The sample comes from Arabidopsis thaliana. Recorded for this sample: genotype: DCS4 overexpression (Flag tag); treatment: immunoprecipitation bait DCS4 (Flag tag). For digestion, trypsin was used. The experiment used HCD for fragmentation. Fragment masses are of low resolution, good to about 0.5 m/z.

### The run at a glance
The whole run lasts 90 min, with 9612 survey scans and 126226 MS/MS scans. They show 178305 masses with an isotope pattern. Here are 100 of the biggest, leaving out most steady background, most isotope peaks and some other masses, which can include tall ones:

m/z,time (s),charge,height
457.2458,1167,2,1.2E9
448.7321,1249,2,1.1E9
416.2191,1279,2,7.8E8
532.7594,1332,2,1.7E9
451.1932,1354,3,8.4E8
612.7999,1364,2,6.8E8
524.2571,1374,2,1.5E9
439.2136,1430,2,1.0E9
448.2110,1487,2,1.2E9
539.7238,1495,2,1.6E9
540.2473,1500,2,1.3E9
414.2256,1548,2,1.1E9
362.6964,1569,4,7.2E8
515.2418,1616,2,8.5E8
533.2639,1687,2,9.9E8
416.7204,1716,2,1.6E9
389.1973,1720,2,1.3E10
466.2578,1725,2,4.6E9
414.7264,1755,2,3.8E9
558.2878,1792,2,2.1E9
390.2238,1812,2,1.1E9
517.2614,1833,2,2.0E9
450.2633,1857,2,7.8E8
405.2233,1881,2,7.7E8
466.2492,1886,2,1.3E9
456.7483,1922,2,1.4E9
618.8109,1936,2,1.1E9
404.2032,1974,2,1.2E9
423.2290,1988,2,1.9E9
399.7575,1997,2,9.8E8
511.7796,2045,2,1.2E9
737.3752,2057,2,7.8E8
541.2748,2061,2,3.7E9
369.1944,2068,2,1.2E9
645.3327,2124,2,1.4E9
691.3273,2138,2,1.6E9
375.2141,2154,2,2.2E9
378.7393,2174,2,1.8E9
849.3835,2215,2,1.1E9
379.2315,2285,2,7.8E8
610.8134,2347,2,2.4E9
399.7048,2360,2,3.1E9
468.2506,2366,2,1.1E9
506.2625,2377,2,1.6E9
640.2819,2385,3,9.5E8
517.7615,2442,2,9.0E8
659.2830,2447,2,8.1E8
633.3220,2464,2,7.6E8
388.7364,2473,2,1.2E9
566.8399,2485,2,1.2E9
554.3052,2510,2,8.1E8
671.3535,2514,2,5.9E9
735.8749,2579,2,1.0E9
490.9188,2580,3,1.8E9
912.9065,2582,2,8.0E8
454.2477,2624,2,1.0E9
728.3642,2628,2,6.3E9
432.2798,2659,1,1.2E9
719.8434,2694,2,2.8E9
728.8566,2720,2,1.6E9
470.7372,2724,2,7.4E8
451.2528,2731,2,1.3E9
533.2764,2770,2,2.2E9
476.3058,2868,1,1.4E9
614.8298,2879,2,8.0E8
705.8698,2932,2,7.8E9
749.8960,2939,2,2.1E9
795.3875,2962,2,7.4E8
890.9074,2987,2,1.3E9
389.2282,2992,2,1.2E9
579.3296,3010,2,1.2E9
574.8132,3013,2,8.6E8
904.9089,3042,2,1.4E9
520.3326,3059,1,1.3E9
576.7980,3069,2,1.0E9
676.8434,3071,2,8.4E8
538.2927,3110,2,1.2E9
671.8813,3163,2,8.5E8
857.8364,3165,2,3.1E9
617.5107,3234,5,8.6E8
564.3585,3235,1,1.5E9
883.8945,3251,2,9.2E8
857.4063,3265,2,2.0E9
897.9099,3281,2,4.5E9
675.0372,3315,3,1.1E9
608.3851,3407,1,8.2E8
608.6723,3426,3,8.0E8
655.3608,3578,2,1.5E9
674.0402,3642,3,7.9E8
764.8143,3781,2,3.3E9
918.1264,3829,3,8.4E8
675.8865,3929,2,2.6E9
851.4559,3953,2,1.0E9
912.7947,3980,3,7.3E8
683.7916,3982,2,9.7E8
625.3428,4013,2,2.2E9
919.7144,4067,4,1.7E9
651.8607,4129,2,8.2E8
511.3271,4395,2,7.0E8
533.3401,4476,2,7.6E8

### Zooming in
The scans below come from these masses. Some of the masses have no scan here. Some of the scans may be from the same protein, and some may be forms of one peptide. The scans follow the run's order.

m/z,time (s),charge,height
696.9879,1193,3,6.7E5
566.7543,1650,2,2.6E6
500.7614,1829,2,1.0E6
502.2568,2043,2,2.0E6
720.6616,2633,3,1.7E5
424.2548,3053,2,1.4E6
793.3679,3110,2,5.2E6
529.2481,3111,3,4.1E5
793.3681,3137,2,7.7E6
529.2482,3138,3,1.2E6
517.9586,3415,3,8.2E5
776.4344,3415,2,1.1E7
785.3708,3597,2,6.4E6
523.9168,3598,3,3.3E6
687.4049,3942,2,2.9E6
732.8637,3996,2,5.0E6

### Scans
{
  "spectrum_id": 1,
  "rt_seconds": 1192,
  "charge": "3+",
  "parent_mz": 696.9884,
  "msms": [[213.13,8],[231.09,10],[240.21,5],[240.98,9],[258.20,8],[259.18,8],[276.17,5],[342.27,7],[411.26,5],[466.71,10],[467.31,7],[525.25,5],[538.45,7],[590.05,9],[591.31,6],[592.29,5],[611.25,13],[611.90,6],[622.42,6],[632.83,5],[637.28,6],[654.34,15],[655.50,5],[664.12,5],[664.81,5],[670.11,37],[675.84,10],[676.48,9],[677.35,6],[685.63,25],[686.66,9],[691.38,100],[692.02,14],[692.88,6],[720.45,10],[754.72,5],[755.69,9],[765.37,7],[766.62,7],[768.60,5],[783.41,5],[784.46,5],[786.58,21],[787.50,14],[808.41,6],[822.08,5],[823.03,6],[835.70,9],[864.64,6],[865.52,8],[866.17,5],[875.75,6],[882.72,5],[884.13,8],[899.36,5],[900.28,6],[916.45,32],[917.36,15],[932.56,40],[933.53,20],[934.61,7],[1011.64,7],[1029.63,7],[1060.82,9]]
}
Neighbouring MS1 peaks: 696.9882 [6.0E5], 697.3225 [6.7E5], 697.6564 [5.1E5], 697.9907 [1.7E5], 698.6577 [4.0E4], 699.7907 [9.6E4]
Fragment ions:
y6	720.45
y8	932.56
y13^2	786.58
y14^2	822.08
y16^3	611.25
b2	259.18
b7	783.41
b9	1029.63
b12^2	685.63
b3-H2O	342.27
b12-H2O^2	676.48
y15^2 or b8-NH3	865.52
p-H2O^3	691.38
y8+i	933.53
Candidates, best first:
#1 EETSAHQVM[+15.9949]KPDESTQQK [0.99]

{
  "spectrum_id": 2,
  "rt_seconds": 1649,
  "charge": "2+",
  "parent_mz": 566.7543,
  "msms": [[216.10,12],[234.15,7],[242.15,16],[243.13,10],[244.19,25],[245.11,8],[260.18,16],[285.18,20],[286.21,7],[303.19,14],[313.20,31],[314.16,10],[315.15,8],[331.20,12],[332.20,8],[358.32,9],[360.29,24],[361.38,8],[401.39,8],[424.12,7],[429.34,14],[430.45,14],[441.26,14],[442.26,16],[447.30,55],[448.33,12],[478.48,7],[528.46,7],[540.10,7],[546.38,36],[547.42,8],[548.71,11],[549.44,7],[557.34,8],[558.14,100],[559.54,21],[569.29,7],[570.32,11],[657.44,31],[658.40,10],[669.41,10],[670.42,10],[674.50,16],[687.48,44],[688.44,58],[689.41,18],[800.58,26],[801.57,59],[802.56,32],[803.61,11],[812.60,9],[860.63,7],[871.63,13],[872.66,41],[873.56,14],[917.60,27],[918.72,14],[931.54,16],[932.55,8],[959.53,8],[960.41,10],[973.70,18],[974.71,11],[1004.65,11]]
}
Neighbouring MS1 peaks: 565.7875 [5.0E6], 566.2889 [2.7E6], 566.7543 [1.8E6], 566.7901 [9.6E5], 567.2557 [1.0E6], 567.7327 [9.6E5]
Fragment ions:
y2	303.19
y3	360.29
y4	447.30
y5	546.38
y6	674.50
y8	860.63
y9	917.60
y10	1004.65
b2	216.10
y2-H2O	285.18
y5-H2O	528.46
y6-NH3	657.44
b4-NH3	313.20
b5-H2O	441.26
b5-NH3	442.26
b6-H2O	569.29
b6-NH3	570.32
b7-NH3	669.41
b10-H2O	959.53
b10-NH3	960.41
p-H2O^2	558.14
y3+i	361.38
y4+i	448.33
y5+i	547.42
y6-NH3+i	658.40
y9+i	918.72
Candidates, best first:
#1 QSGGEQVSGFH [0.99]

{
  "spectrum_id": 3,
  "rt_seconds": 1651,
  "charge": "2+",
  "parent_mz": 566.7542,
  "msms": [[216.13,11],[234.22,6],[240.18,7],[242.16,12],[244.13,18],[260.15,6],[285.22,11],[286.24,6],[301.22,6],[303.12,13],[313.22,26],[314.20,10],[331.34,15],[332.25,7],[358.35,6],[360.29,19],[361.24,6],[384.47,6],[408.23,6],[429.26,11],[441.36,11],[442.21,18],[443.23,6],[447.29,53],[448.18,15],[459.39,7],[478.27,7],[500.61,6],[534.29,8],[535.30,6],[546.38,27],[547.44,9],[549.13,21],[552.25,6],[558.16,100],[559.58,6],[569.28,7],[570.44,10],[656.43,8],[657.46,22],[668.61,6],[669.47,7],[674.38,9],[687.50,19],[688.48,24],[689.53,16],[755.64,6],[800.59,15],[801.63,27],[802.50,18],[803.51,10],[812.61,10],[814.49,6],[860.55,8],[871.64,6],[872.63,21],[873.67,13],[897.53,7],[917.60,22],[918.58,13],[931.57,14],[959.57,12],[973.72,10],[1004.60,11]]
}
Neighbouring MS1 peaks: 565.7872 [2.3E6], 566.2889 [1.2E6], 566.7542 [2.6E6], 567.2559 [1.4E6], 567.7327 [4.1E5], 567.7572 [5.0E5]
The same precursor as scan 2 and at about the same time. Recurring here: scan 2's y2, y3, y4, y5, y6, y8, y9 and y10.
Fragment ions:
y2	303.12
y3	360.29
y4	447.29
y5	546.38
y6	674.38
y7	803.51
y8	860.55
y9	917.60
y10	1004.60
b2	216.13
y2-H2O	285.22
y4-H2O	429.26
y6-H2O	656.43
b4-NH3	313.22
b5-H2O	441.36
b5-NH3	442.21
b6-H2O	569.28
b7-NH3	669.47
b10-H2O	959.57
p-H2O^2	558.16
y3+i	361.24
b5-NH3+i	443.23
y4+i	448.18
y5+i	547.44
y9+i	918.58
Candidates, best first:
#1 QSGGEQVSGFH [0.99]

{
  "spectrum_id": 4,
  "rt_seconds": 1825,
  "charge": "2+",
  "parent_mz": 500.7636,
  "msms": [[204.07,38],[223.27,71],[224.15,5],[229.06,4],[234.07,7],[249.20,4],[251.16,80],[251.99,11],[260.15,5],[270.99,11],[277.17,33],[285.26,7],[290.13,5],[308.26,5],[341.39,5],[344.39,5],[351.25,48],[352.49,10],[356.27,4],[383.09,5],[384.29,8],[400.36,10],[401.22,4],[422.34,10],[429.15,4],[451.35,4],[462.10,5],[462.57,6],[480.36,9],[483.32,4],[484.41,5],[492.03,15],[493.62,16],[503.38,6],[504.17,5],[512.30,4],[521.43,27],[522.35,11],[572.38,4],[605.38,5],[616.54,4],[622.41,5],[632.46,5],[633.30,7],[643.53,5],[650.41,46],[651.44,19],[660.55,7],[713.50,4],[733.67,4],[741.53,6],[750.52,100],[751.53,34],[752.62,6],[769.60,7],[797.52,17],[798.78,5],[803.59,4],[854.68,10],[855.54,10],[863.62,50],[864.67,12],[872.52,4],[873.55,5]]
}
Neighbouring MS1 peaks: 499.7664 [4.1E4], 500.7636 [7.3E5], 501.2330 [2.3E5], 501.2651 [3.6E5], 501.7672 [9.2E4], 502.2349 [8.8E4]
Fragment ions:
y2	204.07
y3	351.25
y4	480.36
y7	750.52
y8	863.62
b2	251.16
b3	308.26
b4	422.34
b5	521.43
b6	650.41
b7	797.52
b8	854.68
b5-H2O	503.38
b6-H2O	632.46
a2	223.27
a6	622.41
p-H2O^2	492.03
b5+i	522.35
b6+i	651.44
y7+i	751.53
y8+i	864.67
Candidates, best first:
#1 HLGNVEFGK [0.99]

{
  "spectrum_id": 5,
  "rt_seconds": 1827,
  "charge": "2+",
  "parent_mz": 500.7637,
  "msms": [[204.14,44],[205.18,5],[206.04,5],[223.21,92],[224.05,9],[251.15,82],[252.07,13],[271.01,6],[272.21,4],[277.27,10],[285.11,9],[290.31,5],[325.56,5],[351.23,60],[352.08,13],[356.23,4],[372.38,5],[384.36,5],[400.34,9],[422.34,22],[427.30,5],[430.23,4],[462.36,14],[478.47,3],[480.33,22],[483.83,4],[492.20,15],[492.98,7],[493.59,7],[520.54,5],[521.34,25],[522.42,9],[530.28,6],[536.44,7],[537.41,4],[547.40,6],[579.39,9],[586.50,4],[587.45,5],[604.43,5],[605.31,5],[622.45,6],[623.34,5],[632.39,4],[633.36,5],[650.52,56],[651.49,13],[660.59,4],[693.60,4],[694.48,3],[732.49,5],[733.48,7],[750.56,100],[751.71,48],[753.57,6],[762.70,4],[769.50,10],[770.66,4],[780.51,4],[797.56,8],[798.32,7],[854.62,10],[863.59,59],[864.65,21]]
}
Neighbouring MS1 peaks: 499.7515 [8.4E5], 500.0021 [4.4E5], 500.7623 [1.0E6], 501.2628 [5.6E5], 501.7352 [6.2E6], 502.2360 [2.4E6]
The same precursor as scan 4 and at about the same time. The peaks in common include scan 4's b6, b7, b8, y2, y3, y4, y7 and y8.
Fragment ions:
y2	204.14
y3	351.23
y4	480.33
y5	579.39
y7	750.56
y8	863.59
b2	251.15
b4	422.34
b5	521.34
b6	650.52
b7	797.56
b8	854.62
y4-H2O	462.36
y7-H2O	732.49
y7-NH3	733.48
b6-H2O	632.39
b6-NH3	633.36
b7-NH3	780.51
a2	223.21
a6	622.45
a7	769.50
y3+i	352.08
b5+i	522.42
b6+i	651.49
y7+i	751.71
y8+i	864.65
Candidates, best first:
#1 HLGNVEFGK [0.99]

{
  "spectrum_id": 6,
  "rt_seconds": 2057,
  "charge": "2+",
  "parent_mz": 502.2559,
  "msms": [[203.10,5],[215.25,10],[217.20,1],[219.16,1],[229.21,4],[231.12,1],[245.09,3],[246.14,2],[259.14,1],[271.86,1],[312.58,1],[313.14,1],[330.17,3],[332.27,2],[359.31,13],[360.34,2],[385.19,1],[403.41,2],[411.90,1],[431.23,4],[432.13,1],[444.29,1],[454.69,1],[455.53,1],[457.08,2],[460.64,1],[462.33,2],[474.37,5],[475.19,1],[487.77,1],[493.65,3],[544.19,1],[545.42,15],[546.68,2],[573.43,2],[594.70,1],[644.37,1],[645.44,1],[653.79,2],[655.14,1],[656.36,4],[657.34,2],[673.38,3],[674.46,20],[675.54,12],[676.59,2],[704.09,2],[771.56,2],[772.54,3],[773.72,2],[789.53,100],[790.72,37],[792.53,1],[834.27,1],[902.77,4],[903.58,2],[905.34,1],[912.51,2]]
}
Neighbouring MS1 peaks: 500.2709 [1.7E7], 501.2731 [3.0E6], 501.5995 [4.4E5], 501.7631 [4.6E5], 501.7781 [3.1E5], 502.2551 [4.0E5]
Fragment ions:
y3	359.31
y4	474.37
y5	545.42
y6	674.46
y7	789.53
b2	215.25
b3	330.17
y2-NH3	229.21
y6-H2O	656.36
y7-NH3	772.54
a4	431.23
y3+i	360.34
y4+i	475.19
y7+i	790.72
Candidates, best first:
#1 TLDEADLAR [0.99]

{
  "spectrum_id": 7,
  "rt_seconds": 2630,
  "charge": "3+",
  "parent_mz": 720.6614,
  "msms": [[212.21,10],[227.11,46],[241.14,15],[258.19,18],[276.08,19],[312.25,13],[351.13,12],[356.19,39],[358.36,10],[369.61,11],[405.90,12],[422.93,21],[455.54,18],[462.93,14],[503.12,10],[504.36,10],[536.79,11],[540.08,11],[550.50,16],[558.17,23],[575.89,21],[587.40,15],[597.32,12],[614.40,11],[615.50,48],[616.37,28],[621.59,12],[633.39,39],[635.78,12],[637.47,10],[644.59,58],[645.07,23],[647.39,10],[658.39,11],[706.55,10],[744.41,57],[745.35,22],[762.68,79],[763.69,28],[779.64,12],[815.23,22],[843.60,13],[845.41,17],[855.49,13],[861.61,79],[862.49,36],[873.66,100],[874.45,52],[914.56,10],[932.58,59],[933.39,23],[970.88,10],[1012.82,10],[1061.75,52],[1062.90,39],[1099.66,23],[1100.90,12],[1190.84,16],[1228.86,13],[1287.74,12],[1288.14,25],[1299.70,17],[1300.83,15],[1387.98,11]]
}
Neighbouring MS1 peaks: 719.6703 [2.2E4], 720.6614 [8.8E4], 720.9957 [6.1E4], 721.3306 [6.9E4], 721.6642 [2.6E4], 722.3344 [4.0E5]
Fragment ions:
y5	633.39
y6	762.68
y7	861.61
y8	932.58
y9	1061.75
y10	1190.84
y11	1287.74
y11^2	644.59
b5	615.50
b6	744.41
b7	873.66
b9	1099.66
b9^2	550.50
b10	1228.86
b11	1299.70
y3-NH3	358.36
y7-H2O	843.60
y8-H2O	914.56
b7-H2O	855.49
b2 or y2-H2O	258.19
b6+i	745.35
y6+i	763.69
y7+i	862.49
y8+i	933.39
y9+i	1062.90
b11+i	1300.83
Candidates, best first:
#1 KEEEVEEPEEAVEEEVEK [0.99]

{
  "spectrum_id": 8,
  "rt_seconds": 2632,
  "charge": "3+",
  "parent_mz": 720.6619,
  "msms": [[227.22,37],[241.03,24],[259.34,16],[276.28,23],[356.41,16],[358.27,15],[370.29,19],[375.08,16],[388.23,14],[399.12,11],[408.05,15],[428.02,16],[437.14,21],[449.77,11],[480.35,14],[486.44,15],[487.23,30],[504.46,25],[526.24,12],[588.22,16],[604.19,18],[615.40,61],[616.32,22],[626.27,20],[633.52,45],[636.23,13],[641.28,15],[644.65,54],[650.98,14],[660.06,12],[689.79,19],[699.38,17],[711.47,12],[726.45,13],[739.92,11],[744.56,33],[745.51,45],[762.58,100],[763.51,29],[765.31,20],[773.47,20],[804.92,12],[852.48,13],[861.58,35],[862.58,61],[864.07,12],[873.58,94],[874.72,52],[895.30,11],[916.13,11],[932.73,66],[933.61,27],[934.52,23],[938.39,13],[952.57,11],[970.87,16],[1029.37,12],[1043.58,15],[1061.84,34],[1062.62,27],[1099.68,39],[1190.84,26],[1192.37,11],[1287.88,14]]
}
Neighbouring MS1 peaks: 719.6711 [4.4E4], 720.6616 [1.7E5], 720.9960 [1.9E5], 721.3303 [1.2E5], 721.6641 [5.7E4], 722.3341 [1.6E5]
The same precursor as scan 7 and at about the same time. Recurring here: scan 7's y5, y6, y7, y8, y9, y10, y11 and y11^2.
Fragment ions:
y2	276.28
y4	504.46
y5	633.52
y6	762.58
y7	861.58
y8	932.73
y9	1061.84
y10	1190.84
y11	1287.88
y11^2	644.65
y13^2	773.47
b6	744.56
b7	873.58
b9	1099.68
y6-NH3	745.51
b6-H2O	726.45
y6+i	763.51
b7+i	874.72
y8+i	933.61
Candidates, best first:
#1 KEEEVEEPEEAVEEEVEK [0.99]

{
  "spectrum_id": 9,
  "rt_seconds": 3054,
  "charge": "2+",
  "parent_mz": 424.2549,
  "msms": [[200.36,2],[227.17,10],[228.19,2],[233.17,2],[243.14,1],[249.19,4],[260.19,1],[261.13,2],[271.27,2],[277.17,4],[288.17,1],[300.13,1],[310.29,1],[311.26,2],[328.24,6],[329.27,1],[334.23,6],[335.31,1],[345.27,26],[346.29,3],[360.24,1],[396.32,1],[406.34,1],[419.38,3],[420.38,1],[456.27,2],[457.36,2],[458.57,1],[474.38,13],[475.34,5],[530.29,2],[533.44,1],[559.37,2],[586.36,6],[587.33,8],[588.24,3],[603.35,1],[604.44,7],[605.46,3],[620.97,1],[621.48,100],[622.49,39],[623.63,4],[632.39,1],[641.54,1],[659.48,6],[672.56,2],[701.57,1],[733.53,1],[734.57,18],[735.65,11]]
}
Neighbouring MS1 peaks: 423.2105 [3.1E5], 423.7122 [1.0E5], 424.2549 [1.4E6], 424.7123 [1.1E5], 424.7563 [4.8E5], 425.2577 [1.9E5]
Fragment ions:
y3	345.27
y4	474.38
y5	621.48
y6	734.57
b2	227.17
y3-NH3	328.24
y4-H2O	456.27
y4-NH3	457.36
y5-NH3	604.44
y4+i	475.34
y5-NH3+i	605.46
y5+i	622.49
y6+i	735.65
Candidates, best first:
#1 LIFEGLR [0.90]

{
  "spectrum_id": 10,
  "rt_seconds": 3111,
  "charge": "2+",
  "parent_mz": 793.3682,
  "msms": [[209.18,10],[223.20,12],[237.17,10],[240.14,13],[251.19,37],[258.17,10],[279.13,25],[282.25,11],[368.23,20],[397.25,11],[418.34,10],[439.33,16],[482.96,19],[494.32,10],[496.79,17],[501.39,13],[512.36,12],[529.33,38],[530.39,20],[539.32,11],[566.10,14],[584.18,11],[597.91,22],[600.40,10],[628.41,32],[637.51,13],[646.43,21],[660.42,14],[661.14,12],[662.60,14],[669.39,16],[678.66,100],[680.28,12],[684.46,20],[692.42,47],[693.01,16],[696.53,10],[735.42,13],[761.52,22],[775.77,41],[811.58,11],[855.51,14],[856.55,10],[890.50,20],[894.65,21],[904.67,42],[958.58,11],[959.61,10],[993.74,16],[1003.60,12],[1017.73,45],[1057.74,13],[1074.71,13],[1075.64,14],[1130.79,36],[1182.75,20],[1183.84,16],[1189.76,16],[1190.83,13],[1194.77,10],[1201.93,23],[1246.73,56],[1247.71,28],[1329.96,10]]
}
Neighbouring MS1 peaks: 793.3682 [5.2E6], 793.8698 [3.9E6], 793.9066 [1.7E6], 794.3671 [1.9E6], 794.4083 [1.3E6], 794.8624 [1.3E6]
Fragment ions:
y4	397.25
y5	512.36
y7	696.53
y8	811.58
y9	958.58
y10	1057.74
y11	1194.77
y11^2	597.91
b2	279.13
b4	529.33
b5	628.41
b7	890.50
b8	1003.60
b9	1074.71
b10	1189.76
b11	1246.73
b12^2	692.42
y5-H2O	494.32
a2	251.19
a4	501.39
a5	600.40
b10+i	1190.83
b11+i	1247.71
Candidates, best first:
#1 DYIHVM[+15.9949]DLADGHIA [0.99]

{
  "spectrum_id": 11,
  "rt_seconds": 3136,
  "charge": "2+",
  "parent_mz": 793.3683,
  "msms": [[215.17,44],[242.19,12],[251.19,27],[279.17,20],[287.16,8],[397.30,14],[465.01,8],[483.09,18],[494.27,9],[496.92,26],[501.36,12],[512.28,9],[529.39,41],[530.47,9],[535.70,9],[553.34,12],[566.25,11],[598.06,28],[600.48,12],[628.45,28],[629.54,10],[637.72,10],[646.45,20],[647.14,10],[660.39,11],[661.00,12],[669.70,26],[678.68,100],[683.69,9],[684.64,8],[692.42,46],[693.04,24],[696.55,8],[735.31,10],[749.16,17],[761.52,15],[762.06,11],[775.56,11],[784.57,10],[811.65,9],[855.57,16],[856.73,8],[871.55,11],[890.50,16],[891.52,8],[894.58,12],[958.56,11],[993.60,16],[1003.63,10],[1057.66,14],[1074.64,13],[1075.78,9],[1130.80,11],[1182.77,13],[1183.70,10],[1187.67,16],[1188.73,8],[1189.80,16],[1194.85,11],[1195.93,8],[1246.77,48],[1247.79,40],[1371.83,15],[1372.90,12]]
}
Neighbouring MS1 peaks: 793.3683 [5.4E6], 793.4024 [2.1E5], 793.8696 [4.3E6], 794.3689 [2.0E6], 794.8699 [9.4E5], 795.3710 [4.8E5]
Same precursor as scan 10 and at about the same time. The peaks in common include that scan's b12^2, y4, y5, y7, y8, y9, y10 and y11^2.
Fragment ions:
y4	397.30
y5	512.28
y7	696.55
y8	811.65
y9	958.56
y10	1057.66
y11^2	598.06
b2	279.17
b4	529.39
b5	628.45
b6	775.56
b7	890.50
b8	1003.63
b9	1074.64
b10	1189.80
b11	1246.77
b12^2	692.42
b13^2	749.16
a2	251.19
a4	501.36
a5	600.48
p-H2O^2	784.57
b4+i	530.47
b5+i	629.54
b7+i	891.52
b9+i	1075.78
b11+i	1247.79
Candidates, best first:
#1 DYIHVM[+15.9949]DLADGHIA [0.99]

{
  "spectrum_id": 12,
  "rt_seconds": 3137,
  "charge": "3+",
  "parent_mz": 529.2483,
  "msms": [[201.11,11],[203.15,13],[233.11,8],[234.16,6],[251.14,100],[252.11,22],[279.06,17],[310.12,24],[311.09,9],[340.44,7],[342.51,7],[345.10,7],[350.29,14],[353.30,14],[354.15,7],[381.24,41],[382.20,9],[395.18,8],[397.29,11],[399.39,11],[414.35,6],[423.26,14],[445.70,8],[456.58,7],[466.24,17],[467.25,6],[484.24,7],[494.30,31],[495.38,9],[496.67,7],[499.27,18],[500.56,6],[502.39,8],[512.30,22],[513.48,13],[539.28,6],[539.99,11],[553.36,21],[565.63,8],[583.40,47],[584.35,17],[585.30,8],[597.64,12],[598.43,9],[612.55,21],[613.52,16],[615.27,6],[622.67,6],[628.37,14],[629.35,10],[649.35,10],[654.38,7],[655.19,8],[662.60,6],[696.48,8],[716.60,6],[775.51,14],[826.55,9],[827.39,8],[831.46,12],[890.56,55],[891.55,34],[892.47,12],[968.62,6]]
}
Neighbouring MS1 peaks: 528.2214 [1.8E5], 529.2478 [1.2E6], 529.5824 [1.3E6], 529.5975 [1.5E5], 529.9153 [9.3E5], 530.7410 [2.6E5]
Same neutral mass as scan 11, in a different charge state and at about the same time. Recurring here: that scan's b2, b5, b6, b7, y4, y5 and y7.
Fragment ions:
y2	203.15
y3	340.44
y4	397.29
y5	512.30
y6	583.40
y7	696.48
y12^2	654.38
b2	279.06
b5	628.37
b6	775.51
b7	890.56
b7^2	445.70
b8^2	502.39
a2	251.14
y6+i	584.35
b7+i	891.55
Candidates, best first:
#1 DYIHVM[+15.9949]DLADGHIA [0.99]

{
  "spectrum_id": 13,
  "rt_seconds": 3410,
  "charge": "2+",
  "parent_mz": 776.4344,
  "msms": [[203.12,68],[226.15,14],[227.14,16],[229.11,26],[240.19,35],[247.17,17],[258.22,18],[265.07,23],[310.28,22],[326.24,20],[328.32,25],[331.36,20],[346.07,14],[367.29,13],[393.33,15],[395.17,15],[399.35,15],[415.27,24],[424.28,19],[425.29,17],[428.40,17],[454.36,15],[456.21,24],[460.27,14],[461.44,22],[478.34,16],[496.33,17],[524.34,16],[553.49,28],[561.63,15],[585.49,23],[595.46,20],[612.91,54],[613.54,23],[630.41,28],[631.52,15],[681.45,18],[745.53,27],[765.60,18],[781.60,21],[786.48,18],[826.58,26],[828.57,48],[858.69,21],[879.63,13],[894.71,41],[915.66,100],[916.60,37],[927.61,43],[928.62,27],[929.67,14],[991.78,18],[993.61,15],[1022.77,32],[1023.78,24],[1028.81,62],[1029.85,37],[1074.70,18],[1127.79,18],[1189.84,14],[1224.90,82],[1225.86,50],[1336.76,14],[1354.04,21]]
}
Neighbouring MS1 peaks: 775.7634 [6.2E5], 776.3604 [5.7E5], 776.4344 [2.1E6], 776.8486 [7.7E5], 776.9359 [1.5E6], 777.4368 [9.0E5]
Fragment ions:
y2	203.12
y3	331.36
y4	460.27
y6	630.41
y7	745.53
y8	858.69
y9	915.66
y10	1028.81
y11	1127.79
y12	1224.90
y12^2	612.91
y13	1354.04
b3	328.32
b5	524.34
y13-NH3	1336.76
b3-H2O	310.28
b11-H2O	1074.70
a5	496.33
y9+i	916.60
y10+i	1029.85
y12+i	1225.86
Candidates, best first:
#1 VVEPVIGLDGIEKPS [0.99]

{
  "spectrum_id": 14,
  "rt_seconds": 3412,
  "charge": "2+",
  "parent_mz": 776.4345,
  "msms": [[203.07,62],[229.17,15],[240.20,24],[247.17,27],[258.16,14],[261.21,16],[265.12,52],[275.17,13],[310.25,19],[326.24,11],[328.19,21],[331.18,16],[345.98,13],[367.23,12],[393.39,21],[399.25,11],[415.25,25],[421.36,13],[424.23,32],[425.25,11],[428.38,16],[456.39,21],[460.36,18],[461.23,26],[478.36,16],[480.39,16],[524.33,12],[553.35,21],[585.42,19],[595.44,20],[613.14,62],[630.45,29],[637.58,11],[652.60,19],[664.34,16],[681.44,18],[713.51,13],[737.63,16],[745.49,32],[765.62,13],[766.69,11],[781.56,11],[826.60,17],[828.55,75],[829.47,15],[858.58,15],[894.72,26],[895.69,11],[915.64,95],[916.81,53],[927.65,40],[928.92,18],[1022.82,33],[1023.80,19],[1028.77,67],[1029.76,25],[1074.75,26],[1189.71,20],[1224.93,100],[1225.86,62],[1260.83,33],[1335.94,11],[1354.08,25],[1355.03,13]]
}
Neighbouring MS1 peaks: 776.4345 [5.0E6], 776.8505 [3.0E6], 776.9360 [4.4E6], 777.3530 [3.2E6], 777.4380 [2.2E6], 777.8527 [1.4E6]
The same precursor as scan 13 and at about the same time. The peaks in common include scan 13's y6, y7, y8, y9, y10, y12, y12^2 and y13.
Fragment ions:
y2	203.07
y3	331.18
y4	460.36
y6	630.45
y7	745.49
y8	858.58
y9	915.64
y10	1028.77
y12	1224.93
y12^2	613.14
y13	1354.08
b3	328.19
b5	524.33
b6	637.58
y13-H2O	1335.94
b3-H2O	310.25
b11-H2O	1074.75
y9+i	916.81
y10+i	1029.76
y12+i	1225.86
y13+i	1355.03
Candidates, best first:
#1 VVEPVIGLDGIEKPS [0.99]

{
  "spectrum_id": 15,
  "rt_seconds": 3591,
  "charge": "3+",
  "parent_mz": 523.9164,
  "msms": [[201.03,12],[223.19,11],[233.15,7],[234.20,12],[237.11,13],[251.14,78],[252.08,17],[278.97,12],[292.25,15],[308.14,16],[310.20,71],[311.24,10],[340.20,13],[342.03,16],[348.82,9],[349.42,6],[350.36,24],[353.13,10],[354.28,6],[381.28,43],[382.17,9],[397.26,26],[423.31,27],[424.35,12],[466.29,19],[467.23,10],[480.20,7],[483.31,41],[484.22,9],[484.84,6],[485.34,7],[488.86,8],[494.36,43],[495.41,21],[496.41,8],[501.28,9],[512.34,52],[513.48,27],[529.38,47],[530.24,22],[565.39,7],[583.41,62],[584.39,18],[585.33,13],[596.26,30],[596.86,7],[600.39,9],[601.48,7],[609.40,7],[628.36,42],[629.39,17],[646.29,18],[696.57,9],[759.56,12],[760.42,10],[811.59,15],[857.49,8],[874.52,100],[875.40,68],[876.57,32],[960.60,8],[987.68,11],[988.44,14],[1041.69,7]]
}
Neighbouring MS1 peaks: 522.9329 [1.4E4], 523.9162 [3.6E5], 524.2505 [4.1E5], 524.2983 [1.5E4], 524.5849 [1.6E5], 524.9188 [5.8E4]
Relative to scan 10, the neutral mass is about 15.99 Da lighter. Recurring here: that scan's b4, b5, y4, y5, y7 and y8. Shifted by that mass: that scan's b7 to 874.52, b8 to 987.68, y10 to 1041.69.
Fragment ions:
y3	340.20
y4	397.26
y5	512.34
y6	583.41
y6^2	292.25
y7	696.57
y7^2	348.82
y8	811.59
y10	1041.69
y12^2	646.29
b4	529.38
b5	628.36
b6	759.56
b7	874.52
b8	987.68
y6-H2O	565.39
a2	251.14
a5	600.39
b4+i	530.24
y6+i	584.39
b5+i	629.39
b7+i	875.40
Candidates, best first:
#1 DYIHVMDLADGHIA [0.99]

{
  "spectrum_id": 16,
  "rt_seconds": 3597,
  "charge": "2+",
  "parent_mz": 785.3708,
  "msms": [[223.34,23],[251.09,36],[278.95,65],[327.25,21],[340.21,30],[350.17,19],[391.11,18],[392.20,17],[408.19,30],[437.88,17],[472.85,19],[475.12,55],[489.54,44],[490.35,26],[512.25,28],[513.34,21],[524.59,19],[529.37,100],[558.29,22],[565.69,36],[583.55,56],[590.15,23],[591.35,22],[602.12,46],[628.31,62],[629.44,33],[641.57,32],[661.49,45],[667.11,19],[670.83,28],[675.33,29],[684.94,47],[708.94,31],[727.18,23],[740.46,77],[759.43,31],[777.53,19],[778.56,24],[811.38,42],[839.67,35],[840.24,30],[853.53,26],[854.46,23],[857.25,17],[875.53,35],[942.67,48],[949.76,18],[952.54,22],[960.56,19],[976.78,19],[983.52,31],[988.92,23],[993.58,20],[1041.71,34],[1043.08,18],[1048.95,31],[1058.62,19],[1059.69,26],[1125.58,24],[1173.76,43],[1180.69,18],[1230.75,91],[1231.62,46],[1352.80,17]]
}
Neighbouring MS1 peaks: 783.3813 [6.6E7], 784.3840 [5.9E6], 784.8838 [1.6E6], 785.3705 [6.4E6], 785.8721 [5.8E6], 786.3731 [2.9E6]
Same neutral mass as scan 15, in a different charge state and at about the same time. The peaks in common include scan 15's b4, b5, b6, y3, y5, y6, y8 and y10.
Fragment ions:
y3	340.21
y5	512.25
y6	583.55
y8	811.38
y9	942.67
y10	1041.71
y11^2	590.15
b4	529.37
b5	628.31
b6	759.43
b7^2	437.88
b9	1058.62
b10	1173.76
b11	1230.75
a2	251.09
b5+i	629.44
b11+i	1231.62
Candidates, best first:
#1 DYIHVMDLADGHIA [0.99]

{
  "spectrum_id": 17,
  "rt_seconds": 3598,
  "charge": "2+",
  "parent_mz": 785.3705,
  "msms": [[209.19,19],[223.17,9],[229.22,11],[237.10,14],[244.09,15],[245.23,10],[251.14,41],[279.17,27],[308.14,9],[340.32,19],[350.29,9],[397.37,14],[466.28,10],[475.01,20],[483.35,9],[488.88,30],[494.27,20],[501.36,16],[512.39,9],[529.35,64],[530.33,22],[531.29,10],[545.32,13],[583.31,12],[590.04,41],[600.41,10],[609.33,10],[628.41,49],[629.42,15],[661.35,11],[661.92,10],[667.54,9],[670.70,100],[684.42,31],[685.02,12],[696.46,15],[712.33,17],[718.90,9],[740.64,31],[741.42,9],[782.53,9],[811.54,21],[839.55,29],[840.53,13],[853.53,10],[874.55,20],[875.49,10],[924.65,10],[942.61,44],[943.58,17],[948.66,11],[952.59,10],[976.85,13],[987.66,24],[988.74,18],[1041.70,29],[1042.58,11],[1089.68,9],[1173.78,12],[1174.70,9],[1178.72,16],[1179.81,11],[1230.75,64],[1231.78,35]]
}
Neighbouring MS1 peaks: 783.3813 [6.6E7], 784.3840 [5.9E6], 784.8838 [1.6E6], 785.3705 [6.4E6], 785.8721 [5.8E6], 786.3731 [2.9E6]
Same precursor as scan 16 and at about the same time. Recurring here: that scan's b11, y3, y5, y6, y8, y9, y10 and y11^2.
Fragment ions:
y3	340.32
y4	397.37
y5	512.39
y6	583.31
y7	696.46
y8	811.54
y9	942.61
y10	1041.70
y11	1178.72
y11^2	590.04
b2	279.17
b4	529.35
b5	628.41
b7	874.55
b8	987.66
b10	1173.78
b11	1230.75
b12^2	684.42
a2	251.14
a4	501.36
a5	600.41
b4+i	530.33
b5+i	629.42
b7+i	875.49
y9+i	943.58
b8+i	988.74
y10+i	1042.58
b10+i	1174.70
y11+i	1179.81
b11+i	1231.78
Candidates, best first:
#1 DYIHVMDLADGHIA [0.99]

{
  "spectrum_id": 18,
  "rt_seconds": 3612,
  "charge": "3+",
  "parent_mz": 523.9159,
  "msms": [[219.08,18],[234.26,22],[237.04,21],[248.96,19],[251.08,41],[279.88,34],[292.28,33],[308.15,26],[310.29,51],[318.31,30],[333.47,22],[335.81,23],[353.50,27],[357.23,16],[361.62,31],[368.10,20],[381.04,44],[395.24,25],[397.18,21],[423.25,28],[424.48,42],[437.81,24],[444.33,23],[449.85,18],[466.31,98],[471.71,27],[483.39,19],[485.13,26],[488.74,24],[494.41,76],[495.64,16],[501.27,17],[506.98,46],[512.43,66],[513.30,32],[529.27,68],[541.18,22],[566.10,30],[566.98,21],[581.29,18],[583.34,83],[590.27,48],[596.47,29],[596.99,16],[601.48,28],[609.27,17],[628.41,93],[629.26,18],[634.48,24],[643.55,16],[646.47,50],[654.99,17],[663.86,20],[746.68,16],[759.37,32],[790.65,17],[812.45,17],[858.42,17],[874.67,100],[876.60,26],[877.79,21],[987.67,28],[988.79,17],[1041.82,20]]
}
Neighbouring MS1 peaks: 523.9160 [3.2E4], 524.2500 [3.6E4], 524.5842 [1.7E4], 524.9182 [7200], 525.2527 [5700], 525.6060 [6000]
Same neutral mass as scan 17, in a different charge state and at about the same time. Shared peaks include scan 17's b4, b5, b8, y4, y5, y6 and y11^2.
Fragment ions:
y4	397.18
y5	512.43
y6	583.34
y6^2	292.28
y9^2	471.71
y11^2	590.27
y12^2	646.47
b4	529.27
b5	628.41
b6	759.37
b7^2	437.81
b8	987.67
a2	251.08
b5+i	629.26
b8+i	988.79
Candidates, best first:
#1 DYIHVMDLADGHIA [0.99]

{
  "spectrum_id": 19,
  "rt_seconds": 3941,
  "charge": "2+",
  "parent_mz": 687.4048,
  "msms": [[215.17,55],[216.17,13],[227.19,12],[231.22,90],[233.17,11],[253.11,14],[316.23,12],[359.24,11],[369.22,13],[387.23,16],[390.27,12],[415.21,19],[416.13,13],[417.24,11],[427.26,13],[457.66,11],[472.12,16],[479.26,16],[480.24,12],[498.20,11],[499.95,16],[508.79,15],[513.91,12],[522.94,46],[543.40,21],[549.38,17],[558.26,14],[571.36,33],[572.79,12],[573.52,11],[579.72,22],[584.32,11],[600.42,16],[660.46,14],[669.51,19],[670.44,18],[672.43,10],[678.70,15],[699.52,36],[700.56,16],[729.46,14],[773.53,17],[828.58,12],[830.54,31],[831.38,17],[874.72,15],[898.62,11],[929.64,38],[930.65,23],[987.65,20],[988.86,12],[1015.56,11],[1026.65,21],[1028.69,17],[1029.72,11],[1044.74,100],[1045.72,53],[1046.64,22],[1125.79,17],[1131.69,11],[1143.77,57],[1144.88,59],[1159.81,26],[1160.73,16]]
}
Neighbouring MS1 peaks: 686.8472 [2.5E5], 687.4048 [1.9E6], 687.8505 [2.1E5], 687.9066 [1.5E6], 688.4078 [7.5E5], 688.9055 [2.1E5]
Fragment ions:
y2	231.22
y4	387.23
y9	929.64
y11	1159.81
b2	215.17
b3	316.23
b5	573.52
b9	987.65
b10	1044.74
b10^2	522.94
b11	1143.77
b4-H2O	427.26
b10-H2O	1026.65
b11-H2O	1125.79
p-H2O^2	678.70
y9+i	930.65
b10+i	1045.72
y11+i	1160.73
Candidates, best first:
#1 TLTEKPFGIGVVL [0.99]

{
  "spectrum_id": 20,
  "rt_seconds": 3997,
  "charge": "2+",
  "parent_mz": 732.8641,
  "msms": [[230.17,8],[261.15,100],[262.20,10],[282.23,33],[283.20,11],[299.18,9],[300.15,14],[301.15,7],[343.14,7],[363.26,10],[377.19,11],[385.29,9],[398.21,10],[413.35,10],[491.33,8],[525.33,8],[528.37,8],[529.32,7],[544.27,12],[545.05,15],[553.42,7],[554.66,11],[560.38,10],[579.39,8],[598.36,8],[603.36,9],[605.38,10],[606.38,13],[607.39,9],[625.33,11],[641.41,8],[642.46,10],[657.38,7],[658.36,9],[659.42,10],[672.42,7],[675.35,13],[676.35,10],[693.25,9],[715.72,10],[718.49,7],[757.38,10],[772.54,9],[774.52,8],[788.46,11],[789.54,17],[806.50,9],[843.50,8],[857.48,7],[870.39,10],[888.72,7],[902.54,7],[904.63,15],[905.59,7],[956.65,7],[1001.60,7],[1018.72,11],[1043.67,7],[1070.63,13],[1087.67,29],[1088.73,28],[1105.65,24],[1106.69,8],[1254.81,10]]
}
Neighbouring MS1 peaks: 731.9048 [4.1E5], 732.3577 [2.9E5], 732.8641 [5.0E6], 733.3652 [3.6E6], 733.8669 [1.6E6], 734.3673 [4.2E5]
Fragment ions:
y2	261.15
b3	300.15
b4	413.35
b5	528.37
b6	642.46
b7	789.54
b8	904.63
b9	1018.72
b10	1105.65
y6-H2O	658.36
y6-NH3	659.42
y7-NH3	806.50
b3-H2O	282.23
b6-NH3	625.33
b7-NH3	772.54
b9-NH3	1001.60
b10-H2O	1087.67
a4	385.29
b8+i	905.59
b10+i	1106.69
Candidates, best first:
#1 VSIIDNFDNSVIE [0.99]

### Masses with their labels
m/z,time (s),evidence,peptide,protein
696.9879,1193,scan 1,EETSAHQVM[+15.9949]KPDESTQQK,LTA3
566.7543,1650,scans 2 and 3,QSGGEQVSGFH,Putative serine protease-like protein (Q8RWB6)
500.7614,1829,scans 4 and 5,HLGNVEFGK,XI-H
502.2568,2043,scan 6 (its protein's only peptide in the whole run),TLDEADLAR,RECG1 (rests on one peptide)
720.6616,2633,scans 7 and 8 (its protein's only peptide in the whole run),KEEEVEEPEEAVEEEVEK,Selenium binding protein (Q8W465) (rests on one peptide)
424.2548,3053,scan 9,LIFEGLR,XI-H
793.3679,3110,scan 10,DYIHVM[+15.9949]DLADGHIA,UGE1 (or a close relative)
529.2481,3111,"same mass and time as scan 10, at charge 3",DYIHVM[+15.9949]DLADGHIA,UGE1 (or a close relative)
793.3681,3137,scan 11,DYIHVM[+15.9949]DLADGHIA,UGE1 (or a close relative)
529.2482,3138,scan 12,DYIHVM[+15.9949]DLADGHIA,UGE1 (or a close relative)
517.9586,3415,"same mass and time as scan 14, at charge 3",VVEPVIGLDGIEKPS,LTA3
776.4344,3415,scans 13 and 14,VVEPVIGLDGIEKPS,LTA3
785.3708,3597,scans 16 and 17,DYIHVMDLADGHIA,UGE1 (or a close relative)
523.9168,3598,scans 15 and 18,DYIHVMDLADGHIA,UGE1 (or a close relative)
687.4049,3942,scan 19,TLTEKPFGIGVVL,Uncharacterized protein (A0A654GDX4)
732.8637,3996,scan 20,VSIIDNFDNSVIE,UGE1

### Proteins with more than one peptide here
- Scans 1, 13 and 14: 2 peptides of Dihydrolipoyllysine-residue acetyltransferase component 1 of pyruvate dehydrogenase complex, mitochondrial (LTA3, Q0WQF7). These scans cover residues 182-199 and 583-597 of its 637 residues.
- Scans 4, 5 and 9: 2 peptides of Myosin-14 (XI-H, F4JM19). These scans cover residues 327-335 and 782-788 of its 1516 residues.
- Scans 10, 11, 12, 15, 16, 17, 18 and 20: 2 peptides of Bifunctional UDP-glucose 4-epimerase and UDP-xylose 4-epimerase 1 (UGE1, Q42605). These scans cover residues 33-45 and 241-254 of its 351 residues. 1 of the peptides could also come from a close relative.